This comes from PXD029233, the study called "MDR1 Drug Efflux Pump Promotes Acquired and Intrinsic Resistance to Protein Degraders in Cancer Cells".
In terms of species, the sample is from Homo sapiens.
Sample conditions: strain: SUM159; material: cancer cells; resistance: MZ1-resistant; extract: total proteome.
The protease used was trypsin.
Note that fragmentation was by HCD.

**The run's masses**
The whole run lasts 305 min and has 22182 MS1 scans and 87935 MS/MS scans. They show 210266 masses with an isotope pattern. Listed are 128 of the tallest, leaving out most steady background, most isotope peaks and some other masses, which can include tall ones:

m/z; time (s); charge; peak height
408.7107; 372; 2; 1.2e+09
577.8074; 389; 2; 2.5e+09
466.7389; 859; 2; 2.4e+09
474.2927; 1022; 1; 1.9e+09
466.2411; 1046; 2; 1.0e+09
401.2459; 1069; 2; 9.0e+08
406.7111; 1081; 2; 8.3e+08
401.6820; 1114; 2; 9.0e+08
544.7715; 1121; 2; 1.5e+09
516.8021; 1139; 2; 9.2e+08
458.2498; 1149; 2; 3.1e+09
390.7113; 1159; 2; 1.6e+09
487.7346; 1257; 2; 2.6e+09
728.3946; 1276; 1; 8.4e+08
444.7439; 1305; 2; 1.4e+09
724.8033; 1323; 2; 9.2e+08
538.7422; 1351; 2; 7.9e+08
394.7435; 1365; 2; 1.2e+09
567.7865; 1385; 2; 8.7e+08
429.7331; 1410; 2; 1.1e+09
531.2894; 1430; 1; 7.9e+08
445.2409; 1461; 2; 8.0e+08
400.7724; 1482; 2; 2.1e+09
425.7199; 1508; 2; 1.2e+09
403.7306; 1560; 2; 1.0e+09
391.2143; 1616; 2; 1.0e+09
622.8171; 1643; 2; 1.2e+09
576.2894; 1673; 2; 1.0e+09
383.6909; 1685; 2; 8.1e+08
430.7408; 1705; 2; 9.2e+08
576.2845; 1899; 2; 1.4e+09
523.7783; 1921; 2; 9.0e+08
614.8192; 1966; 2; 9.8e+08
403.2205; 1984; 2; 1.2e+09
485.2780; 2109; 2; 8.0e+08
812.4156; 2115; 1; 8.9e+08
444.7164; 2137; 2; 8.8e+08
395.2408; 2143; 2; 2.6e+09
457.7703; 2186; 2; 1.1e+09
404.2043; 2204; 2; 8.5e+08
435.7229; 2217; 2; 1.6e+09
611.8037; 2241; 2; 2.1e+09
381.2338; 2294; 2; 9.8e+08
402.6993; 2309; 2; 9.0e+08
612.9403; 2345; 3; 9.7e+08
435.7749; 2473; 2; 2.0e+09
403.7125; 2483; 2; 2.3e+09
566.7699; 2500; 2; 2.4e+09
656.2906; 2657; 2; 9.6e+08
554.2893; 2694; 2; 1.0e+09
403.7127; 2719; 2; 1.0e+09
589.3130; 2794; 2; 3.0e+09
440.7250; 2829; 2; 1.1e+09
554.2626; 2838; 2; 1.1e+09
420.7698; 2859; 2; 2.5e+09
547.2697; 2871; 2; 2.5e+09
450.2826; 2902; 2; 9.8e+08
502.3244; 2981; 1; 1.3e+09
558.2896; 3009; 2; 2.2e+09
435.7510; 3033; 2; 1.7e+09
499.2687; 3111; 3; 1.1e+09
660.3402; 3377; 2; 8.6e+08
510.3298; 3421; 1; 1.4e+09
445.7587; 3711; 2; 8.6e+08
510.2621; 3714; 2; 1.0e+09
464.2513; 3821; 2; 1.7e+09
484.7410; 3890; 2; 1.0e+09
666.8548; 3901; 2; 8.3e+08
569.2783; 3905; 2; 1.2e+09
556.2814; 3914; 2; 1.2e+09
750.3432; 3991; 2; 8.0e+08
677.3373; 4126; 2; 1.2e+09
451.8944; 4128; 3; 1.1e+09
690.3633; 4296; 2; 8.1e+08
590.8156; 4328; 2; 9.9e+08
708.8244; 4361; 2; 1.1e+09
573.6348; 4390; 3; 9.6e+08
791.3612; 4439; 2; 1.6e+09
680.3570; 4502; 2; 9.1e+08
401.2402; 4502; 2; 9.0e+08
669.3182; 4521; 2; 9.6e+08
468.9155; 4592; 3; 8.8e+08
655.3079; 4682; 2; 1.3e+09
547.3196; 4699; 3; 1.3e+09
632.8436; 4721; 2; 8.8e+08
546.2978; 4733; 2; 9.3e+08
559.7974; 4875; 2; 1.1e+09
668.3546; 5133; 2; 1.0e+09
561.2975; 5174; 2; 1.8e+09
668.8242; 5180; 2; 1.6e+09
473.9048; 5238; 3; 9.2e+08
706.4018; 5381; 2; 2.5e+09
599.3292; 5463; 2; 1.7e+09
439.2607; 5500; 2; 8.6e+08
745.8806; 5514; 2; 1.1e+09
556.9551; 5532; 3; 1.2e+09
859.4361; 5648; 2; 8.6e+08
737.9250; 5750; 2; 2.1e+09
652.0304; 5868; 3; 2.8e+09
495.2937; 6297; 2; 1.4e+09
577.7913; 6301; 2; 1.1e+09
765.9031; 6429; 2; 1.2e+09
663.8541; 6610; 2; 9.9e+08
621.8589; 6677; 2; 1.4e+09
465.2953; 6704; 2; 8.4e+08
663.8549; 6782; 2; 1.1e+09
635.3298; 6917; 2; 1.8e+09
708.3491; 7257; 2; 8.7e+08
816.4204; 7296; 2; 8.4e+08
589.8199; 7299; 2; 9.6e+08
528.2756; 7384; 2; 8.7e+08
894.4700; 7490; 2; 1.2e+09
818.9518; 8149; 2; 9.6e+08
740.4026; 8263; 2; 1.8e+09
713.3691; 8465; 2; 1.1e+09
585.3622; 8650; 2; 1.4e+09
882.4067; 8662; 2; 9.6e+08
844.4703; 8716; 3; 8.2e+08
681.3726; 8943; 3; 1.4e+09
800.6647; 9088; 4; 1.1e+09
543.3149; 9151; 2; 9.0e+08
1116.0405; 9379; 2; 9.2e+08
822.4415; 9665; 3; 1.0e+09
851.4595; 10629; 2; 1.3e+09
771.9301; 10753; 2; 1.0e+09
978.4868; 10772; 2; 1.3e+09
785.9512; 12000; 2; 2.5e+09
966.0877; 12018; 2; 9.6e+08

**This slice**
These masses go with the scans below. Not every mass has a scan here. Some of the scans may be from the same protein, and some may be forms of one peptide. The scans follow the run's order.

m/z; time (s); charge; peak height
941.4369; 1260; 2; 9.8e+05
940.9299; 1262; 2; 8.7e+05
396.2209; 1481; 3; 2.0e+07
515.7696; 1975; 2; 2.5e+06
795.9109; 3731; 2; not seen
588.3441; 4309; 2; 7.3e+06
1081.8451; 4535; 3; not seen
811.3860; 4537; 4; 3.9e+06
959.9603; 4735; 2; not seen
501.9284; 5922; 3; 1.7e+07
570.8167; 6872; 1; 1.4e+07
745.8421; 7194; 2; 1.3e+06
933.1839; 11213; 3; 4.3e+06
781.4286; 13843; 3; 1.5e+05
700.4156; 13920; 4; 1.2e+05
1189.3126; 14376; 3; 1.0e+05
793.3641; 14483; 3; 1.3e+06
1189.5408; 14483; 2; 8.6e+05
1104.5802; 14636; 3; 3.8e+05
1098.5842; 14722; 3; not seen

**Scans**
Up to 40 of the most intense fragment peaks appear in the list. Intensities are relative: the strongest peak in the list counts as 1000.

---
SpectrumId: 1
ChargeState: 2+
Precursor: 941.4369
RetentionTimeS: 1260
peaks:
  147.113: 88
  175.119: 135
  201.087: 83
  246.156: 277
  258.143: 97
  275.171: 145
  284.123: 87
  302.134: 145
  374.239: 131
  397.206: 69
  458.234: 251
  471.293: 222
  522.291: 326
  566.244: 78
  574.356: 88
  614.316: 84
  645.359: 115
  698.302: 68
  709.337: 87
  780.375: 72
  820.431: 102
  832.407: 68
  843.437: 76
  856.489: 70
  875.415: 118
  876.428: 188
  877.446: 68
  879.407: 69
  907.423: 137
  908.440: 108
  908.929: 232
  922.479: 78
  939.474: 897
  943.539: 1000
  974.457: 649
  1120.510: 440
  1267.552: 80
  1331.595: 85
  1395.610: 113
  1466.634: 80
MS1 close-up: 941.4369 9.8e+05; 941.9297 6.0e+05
Ranked matches: {"AETLAGAM(+15.99)PNEAGGHPDAR selected as M+1": "99%"}
Protein: FH1/FH2 domain-containing protein 1 (FHOD1, Q9Y613)
Ions assigned:
y1	175.119
y2	246.156
y4	458.234
y7	709.337
y8	780.375
y11	1120.510
y12	1267.552
y14	1395.610
y14(2+)	698.302
y15	1466.634
b2	201.087
b3	302.134
b7	614.316
b3-H2O	284.123
b4-H2O	397.206
b10-CH4SO	908.440
prec-CH4SO(2+)	908.929

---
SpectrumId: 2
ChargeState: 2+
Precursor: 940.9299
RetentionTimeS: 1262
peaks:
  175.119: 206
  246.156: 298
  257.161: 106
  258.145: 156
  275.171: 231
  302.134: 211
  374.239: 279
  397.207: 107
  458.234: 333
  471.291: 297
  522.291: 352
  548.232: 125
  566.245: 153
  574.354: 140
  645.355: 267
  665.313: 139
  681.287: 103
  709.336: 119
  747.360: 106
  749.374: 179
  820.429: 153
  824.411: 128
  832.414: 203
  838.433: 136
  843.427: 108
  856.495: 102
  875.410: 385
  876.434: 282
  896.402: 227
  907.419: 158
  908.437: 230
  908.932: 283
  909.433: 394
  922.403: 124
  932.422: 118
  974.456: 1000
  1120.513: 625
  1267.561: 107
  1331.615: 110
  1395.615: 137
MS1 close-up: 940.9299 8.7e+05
Ranked matches: {"AETLAGAM(+15.99)PNEAGGHPDAR": "99%"}
Protein: FH1/FH2 domain-containing protein 1 (FHOD1, Q9Y613)
Ions assigned:
y1	175.119
y2	246.156
y4	458.234
y7	709.336
y11	1120.513
y12	1267.561
y14	1395.615
b3	302.134
y14-CH4SO	1331.615
y18-H2O(2+)	896.402
b4-H2O	397.207
prec-CH4SO(2+)	908.932
prec-NH3(2+)	932.422
prec-CH4SO(2+) iso1	909.433

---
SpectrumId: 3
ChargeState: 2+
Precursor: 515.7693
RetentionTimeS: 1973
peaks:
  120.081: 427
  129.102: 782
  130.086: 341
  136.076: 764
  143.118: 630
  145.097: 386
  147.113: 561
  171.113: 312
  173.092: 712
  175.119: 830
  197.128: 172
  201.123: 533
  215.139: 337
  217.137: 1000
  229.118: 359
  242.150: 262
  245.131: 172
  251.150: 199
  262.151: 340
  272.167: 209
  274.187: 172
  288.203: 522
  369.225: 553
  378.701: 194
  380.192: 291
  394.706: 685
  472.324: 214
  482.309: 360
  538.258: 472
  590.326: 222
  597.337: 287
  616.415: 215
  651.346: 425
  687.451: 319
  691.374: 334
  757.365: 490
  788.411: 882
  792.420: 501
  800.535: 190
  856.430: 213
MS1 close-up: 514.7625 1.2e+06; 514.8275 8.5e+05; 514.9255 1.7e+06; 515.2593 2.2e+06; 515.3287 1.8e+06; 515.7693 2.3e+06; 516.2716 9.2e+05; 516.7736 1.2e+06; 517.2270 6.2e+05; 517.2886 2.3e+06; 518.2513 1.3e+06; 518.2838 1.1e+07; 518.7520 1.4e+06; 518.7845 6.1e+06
Ranked matches: {"LEHLFESR": "99%"}
Protein: FH1/FH2 domain-containing protein 1 (FHOD1, Q9Y613)
Ions assigned:
y1	175.119
y2	262.151
y4	538.258
y5	651.346
y6	788.411
y6(2+)	394.706
b3	380.192
a2	215.139
immonium F	120.081

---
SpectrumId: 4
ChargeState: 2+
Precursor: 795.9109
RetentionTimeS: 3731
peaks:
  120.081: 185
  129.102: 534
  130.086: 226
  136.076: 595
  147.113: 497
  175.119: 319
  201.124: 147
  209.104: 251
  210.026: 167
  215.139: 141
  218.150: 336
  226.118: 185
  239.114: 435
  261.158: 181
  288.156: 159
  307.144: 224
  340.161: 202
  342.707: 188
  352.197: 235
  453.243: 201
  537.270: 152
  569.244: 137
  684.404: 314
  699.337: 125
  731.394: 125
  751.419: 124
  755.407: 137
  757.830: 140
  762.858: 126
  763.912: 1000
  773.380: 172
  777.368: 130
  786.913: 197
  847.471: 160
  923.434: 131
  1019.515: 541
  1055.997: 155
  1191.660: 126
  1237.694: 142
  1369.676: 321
Ranked matches: {"ERNM(+15.99)LLTLEQEAK": "90%"}
Protein: Large ribosomal subunit protein uL29m (MRPL47, Q9HD33)
Ions assigned:
y1	147.113
y2	218.150
y12(2+)	731.394
y1-H2O	129.102
y1-NH3	130.086
y2-NH3	201.124
prec-CH4SO(2+)	763.912
prec-H2O(2+)	786.913

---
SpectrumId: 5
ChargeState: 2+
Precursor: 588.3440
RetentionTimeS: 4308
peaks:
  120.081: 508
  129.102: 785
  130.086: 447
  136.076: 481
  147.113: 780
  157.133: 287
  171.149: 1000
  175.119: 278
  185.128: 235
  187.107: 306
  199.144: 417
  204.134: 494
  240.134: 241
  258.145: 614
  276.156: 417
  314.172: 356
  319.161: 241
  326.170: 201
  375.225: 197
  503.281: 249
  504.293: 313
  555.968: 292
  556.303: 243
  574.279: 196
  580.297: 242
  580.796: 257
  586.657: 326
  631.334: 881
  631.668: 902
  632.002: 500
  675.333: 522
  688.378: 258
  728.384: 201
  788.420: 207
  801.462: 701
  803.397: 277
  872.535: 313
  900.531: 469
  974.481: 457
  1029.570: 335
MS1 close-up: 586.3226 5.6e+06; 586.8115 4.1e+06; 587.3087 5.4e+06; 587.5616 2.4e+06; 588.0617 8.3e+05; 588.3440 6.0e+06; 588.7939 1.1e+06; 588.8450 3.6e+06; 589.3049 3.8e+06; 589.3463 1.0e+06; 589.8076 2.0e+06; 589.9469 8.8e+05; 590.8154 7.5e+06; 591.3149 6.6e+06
Ranked matches: {"RSFIPSLVEK": "99%"}
Protein: Ribosome biogenesis protein BOP1 (BOP1, Q14137)
Ions assigned:
y1	147.113
y2	276.156
y3	375.225
b4	504.293
b6	688.378
b7	801.462
b8	900.531
b9	1029.570
y1-H2O	129.102
y1-NH3	130.086
y2-H2O	258.145
a8	872.535
immonium F	120.081

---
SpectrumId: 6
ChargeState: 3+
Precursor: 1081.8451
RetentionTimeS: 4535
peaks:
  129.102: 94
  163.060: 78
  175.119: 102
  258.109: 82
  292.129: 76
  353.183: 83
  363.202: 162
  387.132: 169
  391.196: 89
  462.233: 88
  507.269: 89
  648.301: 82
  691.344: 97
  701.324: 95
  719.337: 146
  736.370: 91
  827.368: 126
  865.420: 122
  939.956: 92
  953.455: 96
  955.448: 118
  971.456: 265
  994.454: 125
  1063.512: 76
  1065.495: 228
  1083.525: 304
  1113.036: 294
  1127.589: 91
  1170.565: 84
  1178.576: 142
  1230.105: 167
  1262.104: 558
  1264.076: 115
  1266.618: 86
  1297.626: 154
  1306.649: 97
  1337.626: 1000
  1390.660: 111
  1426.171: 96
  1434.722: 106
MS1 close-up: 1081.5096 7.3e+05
Ranked matches: {"FSGVAGEAPSNPSVPVAVSSGPGRGDADSHASM(+15.99)K selected as M+2": "50%", "FSGVAGEAPSNPSVPVAVSSGP(+15.99)GRGDADSHASMK selected as M+2": "5%"}
Protein: FH1/FH2 domain-containing protein 1 (FHOD1, Q9Y613), if the peptide is right
Ions assigned (top candidate):
y14(2+)	701.324
y20(2+)	971.456
y23(2+)	1113.036
y26(2+)	1262.104
y27(2+)	1297.626
y29(2+)	1390.660
y30(2+)	1426.171
b3	292.129
b4	391.196
b5	462.233
b7	648.301
b8	719.337
y1-H2O	129.102
y14-CH4SO	1337.626
y26-CH4SO(2+)	1230.105
a4	363.202
a8	691.344
int(AGE)	258.109

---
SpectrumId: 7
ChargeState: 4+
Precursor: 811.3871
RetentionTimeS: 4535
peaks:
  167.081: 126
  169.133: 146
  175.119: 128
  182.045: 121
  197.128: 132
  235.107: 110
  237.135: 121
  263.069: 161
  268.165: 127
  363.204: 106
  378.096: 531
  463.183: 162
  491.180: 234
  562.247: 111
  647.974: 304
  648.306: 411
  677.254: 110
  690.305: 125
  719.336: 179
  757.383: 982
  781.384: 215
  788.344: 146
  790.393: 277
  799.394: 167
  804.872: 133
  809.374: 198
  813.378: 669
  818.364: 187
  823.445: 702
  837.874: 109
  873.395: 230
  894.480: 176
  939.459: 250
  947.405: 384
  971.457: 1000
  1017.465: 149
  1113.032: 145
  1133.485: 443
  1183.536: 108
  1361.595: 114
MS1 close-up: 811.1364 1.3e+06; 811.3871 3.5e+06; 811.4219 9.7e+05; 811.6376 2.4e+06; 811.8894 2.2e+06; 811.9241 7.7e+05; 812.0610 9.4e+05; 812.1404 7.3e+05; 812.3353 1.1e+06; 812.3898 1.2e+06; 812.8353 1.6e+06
Ranked matches: {"FSGVAGEAPSNPSVPVAVSSGPGRGDADSHASM(+15.99)K selected as M+1": "80%", "FSGVAGEAPSNPSVPVAVSSGP(+15.99)GRGDADSHASMK selected as M+1": "5%"}
Protein: FH1/FH2 domain-containing protein 1 (FHOD1, Q9Y613)
Ions assigned (top candidate):
y16(2+)	788.344
y17(2+)	837.874
y18(2+)	873.395
y20(2+)	971.457
y20(3+)	647.974
y23(2+)	1113.032
b2	235.107
b8	719.336
b11	1017.465
y20-CH4SO(2+)	939.459
b13-H2O	1183.536
int(PVA)	268.165
y20(3+) iso1	648.306

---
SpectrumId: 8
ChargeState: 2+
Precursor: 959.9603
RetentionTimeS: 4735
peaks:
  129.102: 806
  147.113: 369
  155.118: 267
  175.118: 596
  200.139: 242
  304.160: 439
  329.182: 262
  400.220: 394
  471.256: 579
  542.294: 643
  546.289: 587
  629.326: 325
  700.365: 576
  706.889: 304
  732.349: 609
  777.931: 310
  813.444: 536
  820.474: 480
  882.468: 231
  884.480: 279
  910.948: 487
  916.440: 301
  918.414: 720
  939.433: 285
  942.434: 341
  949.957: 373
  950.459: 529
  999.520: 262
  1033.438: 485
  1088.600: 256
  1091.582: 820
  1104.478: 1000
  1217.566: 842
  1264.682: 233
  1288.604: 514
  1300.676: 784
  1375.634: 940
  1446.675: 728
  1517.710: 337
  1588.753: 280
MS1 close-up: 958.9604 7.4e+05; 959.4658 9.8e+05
Ranked matches: {"TSDSEVPDVESREDLIK": "90%"}
Protein: Protein phosphatase 1 regulatory subunit 21 (PPP1R21, Q6ZMI0)
Ions assigned:
y1	147.113
y9	1088.600
y11	1300.676
y12(2+)	700.365
y1-H2O	129.102

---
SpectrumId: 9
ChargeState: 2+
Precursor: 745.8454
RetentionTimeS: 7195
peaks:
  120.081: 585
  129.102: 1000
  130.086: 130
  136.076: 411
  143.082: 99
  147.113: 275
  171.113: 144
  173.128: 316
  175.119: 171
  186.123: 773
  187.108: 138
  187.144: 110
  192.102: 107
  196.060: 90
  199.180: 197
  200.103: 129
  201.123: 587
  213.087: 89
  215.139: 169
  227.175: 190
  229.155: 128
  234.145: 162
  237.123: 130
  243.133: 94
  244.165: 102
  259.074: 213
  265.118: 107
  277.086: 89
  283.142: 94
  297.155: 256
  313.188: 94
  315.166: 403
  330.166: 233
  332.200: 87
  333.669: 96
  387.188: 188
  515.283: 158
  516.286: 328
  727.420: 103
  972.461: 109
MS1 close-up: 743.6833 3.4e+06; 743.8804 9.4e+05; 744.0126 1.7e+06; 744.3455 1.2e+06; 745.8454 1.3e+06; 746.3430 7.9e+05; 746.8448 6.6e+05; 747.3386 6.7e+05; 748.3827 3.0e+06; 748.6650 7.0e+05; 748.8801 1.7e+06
Ranked matches: {"EM(+15.99)LEGFYEEISK": "90%"}
Protein: FH1/FH2 domain-containing protein 1 (FHOD1, Q9Y613)
Ions assigned:
y1	147.113
y2	234.145
y8	972.461
b2	277.086
y1-H2O	129.102
y1-NH3	130.086
b2-CH4SO	213.087
b2-H2O	259.074
int(EIS)	330.166
immonium F	120.081
immonium Y	136.076

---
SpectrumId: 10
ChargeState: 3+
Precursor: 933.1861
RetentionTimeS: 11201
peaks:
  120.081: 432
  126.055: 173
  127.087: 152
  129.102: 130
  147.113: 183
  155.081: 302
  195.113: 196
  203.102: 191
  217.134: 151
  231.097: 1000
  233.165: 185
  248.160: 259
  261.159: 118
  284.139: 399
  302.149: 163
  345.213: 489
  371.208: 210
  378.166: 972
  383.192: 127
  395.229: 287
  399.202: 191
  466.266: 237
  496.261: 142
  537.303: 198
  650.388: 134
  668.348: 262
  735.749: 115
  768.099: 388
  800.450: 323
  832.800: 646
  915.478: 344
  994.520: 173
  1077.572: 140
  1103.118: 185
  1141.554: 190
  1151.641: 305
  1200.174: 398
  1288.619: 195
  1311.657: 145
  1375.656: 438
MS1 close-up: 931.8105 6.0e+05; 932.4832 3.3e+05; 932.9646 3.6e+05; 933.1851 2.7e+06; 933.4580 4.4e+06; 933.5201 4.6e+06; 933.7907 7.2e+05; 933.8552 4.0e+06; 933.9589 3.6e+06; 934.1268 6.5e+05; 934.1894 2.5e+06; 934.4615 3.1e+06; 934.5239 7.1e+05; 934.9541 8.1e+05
Ranked matches: {"GPFPPPPPLPLAAPLPHSVPDSSALPTK": "90%"}
Protein: FH1/FH2 domain-containing protein 1 (FHOD1, Q9Y613)
Ions assigned:
y1	147.113
y2	248.160
y3	345.213
y9	915.478
y13(2+)	668.348
y22(2+)	1103.118
y23(2+)	1151.641
y24(2+)	1200.174
y25(3+)	832.800
b2	155.081
b3	302.149
b4	399.202
y1-H2O	129.102
b3-H2O	284.139
a2	127.087
a4	371.208
immonium F	120.081

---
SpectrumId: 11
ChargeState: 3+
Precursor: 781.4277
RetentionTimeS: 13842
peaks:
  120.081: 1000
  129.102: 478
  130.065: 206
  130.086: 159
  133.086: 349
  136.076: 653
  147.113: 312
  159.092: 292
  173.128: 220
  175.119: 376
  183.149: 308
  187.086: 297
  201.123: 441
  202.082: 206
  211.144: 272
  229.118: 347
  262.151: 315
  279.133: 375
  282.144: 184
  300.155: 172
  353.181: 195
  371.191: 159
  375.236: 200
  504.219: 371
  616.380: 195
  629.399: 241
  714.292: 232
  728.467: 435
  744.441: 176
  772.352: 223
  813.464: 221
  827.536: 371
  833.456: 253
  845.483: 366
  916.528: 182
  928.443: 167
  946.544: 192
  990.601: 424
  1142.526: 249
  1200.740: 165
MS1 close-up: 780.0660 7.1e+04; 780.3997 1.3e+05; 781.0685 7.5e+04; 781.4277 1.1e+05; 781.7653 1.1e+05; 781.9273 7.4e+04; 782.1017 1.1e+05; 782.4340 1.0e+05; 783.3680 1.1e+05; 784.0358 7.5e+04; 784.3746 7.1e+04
Ranked matches: {"SNVKPN(+0.98)SGELDPLYVVEVLLR": "70%", "SN(+0.98)VKPNSGELDPLYVVEVLLR": "5%"}
Protein: Exosome RNA helicase MTR4 (MTREX, P42285), if the peptide is right
Ions assigned (top candidate):
y1	175.119
y5	629.399
y6	728.467
y7	827.536
y8	990.601
y10	1200.740
b2	202.082
b11	1142.526
int(GEL-H2O)	282.144
int(GEL)	300.155
immonium Y	136.076

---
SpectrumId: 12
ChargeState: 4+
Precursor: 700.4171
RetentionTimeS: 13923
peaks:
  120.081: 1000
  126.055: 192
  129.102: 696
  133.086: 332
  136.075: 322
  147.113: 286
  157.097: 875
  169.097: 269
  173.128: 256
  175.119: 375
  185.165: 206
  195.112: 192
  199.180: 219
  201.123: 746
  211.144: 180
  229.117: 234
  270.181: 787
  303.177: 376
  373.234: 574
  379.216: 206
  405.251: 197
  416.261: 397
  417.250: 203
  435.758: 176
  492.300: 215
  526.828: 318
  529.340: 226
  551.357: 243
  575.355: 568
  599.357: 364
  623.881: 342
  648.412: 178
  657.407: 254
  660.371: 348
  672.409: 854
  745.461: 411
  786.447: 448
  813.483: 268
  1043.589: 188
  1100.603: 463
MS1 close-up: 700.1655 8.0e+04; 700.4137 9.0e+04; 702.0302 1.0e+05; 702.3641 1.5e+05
Ranked matches: {"DIPAPSPPLPLLSGVPPPPPLPPPPPIK selected as M+1": "90%"}
Protein: FH1/FH2 domain-containing protein 1 (FHOD1, Q9Y613)
Ions assigned:
y1	147.113
y5	551.357
y6	648.412
y7	745.461
y7(2+)	373.234
y10(2+)	526.828
y11(2+)	575.355
y12(2+)	623.881
y13(2+)	672.409
b2	229.117
y1-H2O	129.102
a2	201.123
int(PPLP)	405.251
int(PPPPPL)	599.357

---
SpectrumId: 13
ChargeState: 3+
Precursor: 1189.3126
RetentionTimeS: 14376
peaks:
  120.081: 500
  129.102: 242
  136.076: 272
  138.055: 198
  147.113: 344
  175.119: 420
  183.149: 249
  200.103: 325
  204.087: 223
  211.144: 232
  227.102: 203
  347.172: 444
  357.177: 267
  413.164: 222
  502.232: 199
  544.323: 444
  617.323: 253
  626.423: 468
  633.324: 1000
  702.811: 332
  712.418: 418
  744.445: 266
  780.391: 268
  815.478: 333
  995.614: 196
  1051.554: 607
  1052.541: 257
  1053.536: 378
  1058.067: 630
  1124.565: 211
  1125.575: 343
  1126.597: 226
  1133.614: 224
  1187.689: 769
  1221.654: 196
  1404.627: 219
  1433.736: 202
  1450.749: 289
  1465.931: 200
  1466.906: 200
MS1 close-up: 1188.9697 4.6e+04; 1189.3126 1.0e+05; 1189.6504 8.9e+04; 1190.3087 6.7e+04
Ranked matches: {"QKIEEAQLANPDIPLGPAENFLM(+15.99)TLASIGGLAAR selected as M+1": "55%"}
Protein: FH1/FH2 domain-containing protein 1 (FHOD1, Q9Y613), if the peptide is right
Ions assigned:
y1	175.119
y6	544.323
y8	744.445
y9	815.478
y21(2+)	1058.067
y28(2+)	1433.736
b10	1125.575
b13	1450.749
b2-H2O(2+)	120.081

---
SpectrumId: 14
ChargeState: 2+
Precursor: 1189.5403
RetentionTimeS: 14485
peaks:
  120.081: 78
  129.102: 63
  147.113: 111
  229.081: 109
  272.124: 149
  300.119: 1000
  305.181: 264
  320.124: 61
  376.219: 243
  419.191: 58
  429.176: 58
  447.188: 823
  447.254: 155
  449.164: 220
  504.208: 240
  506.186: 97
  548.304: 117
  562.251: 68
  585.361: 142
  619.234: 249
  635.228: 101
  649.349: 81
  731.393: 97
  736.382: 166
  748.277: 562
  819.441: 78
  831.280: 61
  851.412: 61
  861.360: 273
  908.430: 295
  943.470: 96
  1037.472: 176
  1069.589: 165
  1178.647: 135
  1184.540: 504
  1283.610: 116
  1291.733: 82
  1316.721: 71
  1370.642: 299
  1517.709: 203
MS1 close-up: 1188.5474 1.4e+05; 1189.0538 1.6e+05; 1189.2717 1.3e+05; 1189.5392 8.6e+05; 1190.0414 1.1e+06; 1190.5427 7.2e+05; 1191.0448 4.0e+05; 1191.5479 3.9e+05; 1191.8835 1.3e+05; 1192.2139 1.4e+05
Ranked matches: {"(+42.01)-ADAFGDELFSVFEGDSTTAAGTK": "99%"}
Protein: Exosome RNA helicase MTR4 (MTREX, P42285)
Ions assigned:
y1	147.113
y3	305.181
y4	376.219
y5	447.254
y6	548.304
y7	649.349
y8	736.382
y9	851.412
y10	908.430
y11	1037.472
y12	1184.540
y13	1283.610
y14	1370.642
y15	1517.709
b2	229.081
b3	300.119
b4	447.188
b5	504.208
b6	619.234
b7	748.277
b8	861.360
y1-H2O	129.102
b4-H2O	429.176
a3	272.124
a4	419.191
int(FGD)	320.124
int(FGDE)	449.164
immonium F	120.081

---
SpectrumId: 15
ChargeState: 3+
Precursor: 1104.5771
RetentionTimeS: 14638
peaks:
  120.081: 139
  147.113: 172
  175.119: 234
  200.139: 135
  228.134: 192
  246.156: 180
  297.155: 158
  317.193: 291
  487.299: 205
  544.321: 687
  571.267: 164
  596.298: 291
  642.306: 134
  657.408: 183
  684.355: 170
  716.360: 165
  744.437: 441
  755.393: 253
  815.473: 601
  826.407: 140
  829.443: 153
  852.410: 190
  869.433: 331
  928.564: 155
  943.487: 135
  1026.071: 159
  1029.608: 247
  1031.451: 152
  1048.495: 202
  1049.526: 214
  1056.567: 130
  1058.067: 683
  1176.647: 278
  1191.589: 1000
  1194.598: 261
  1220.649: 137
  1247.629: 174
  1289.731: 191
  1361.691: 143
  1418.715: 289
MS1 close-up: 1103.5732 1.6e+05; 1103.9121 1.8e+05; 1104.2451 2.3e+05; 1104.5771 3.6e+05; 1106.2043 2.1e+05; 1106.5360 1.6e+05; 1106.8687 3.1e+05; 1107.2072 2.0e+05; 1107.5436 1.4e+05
Ranked matches: {"IEEAQLANPDIPLGPAENFLM(+15.99)TLASIGGLAAR selected as M+3": "99%"}
Protein: FH1/FH2 domain-containing protein 1 (FHOD1, Q9Y613)
Ions assigned:
y1	175.119
y2	246.156
y3	317.193
y5	487.299
y6	544.321
y7	657.408
y8	744.437
y9	815.473
y10	928.564
y11	1029.608
y12	1176.647
y13	1289.731
y21(2+)	1058.067
y24(2+)	1220.649
b5	571.267
b6	684.355
b7	755.393
b8	869.433
b11	1194.598
y21-CH4SO(2+)	1026.071
b8-NH3	852.410
int(IGG)	228.134
immonium F	120.081

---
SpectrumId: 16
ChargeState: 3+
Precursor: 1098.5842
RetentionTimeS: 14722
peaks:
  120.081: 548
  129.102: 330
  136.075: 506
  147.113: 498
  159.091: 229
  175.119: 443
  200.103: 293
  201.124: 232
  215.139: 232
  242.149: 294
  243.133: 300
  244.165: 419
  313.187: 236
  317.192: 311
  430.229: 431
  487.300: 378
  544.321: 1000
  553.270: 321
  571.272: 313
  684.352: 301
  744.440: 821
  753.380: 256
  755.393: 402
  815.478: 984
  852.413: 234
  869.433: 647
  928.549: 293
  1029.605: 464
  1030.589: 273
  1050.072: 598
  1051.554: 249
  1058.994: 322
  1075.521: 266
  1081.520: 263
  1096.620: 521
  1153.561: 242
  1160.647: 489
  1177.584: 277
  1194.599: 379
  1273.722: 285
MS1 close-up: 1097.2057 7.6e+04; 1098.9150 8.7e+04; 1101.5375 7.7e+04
Ranked matches: {"IEEAQLANPDIPLGPAENFLMTLASIGGLAAR selected as M+1": "99%"}
Protein: FH1/FH2 domain-containing protein 1 (FHOD1, Q9Y613)
Ions assigned:
y1	175.119
y3	317.192
y5	487.300
y6	544.321
y8	744.440
y9	815.478
y10	928.549
y11	1029.605
y12	1160.647
y13	1273.722
y21(2+)	1050.072
b2	243.133
b5	571.272
b6	684.352
b7	755.393
b8	869.433
b10	1081.520
b11	1194.599
b5-H2O	553.270
b8-NH3	852.413
b11-NH3	1177.584
a2	215.139
int(AQ)	200.103
int(SI)	201.124
int(QL)	242.149
int(AQL)	313.187
immonium F	120.081

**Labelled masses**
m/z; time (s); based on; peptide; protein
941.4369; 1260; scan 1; AETLAGAM(+15.99)PNEAGGHPDAR selected as M+1; FHOD1
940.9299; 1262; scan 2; AETLAGAM(+15.99)PNEAGGHPDAR; FHOD1
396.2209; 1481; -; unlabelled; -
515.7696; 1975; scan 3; LEHLFESR; FHOD1
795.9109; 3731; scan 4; ERNM(+15.99)LLTLEQEAK; MRPL47
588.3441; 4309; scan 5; RSFIPSLVEK; BOP1
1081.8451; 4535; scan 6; FSGVAGEAPSNPSVPVAVSSGPGRGDADSHASM(+15.99)K selected as M+2 (uncertain); FHOD1, if the peptide is right
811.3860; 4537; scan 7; FSGVAGEAPSNPSVPVAVSSGPGRGDADSHASM(+15.99)K selected as M+1 (site uncertain); FHOD1
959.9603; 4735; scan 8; TSDSEVPDVESREDLIK; PPP1R21
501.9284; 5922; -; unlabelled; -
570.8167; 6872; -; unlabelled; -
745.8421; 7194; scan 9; EM(+15.99)LEGFYEEISK; FHOD1
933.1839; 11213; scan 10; GPFPPPPPLPLAAPLPHSVPDSSALPTK; FHOD1
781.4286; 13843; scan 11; SNVKPN(+0.98)SGELDPLYVVEVLLR (uncertain); MTREX, if the peptide is right
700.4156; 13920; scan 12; DIPAPSPPLPLLSGVPPPPPLPPPPPIK selected as M+1; FHOD1
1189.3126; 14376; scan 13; QKIEEAQLANPDIPLGPAENFLM(+15.99)TLASIGGLAAR selected as M+1 (uncertain); FHOD1, if the peptide is right
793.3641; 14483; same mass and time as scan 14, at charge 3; (+42.01)-ADAFGDELFSVFEGDSTTAAGTK; MTREX
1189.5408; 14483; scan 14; (+42.01)-ADAFGDELFSVFEGDSTTAAGTK; MTREX
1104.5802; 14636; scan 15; IEEAQLANPDIPLGPAENFLM(+15.99)TLASIGGLAAR selected as M+3; FHOD1
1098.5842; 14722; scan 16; IEEAQLANPDIPLGPAENFLMTLASIGGLAAR selected as M+1; FHOD1

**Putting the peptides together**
- Scans 1, 2, 3, 7, 9, 10, 12, 15 and 16: 7 peptides of FH1/FH2 domain-containing protein 1 (FHOD1, Q9Y613). These scans cover residues 93-104, 463-481, 568-623, 667-674, 749-780 and 1021-1054 of its 1164 residues. Scans 6 and 13 may belong here too.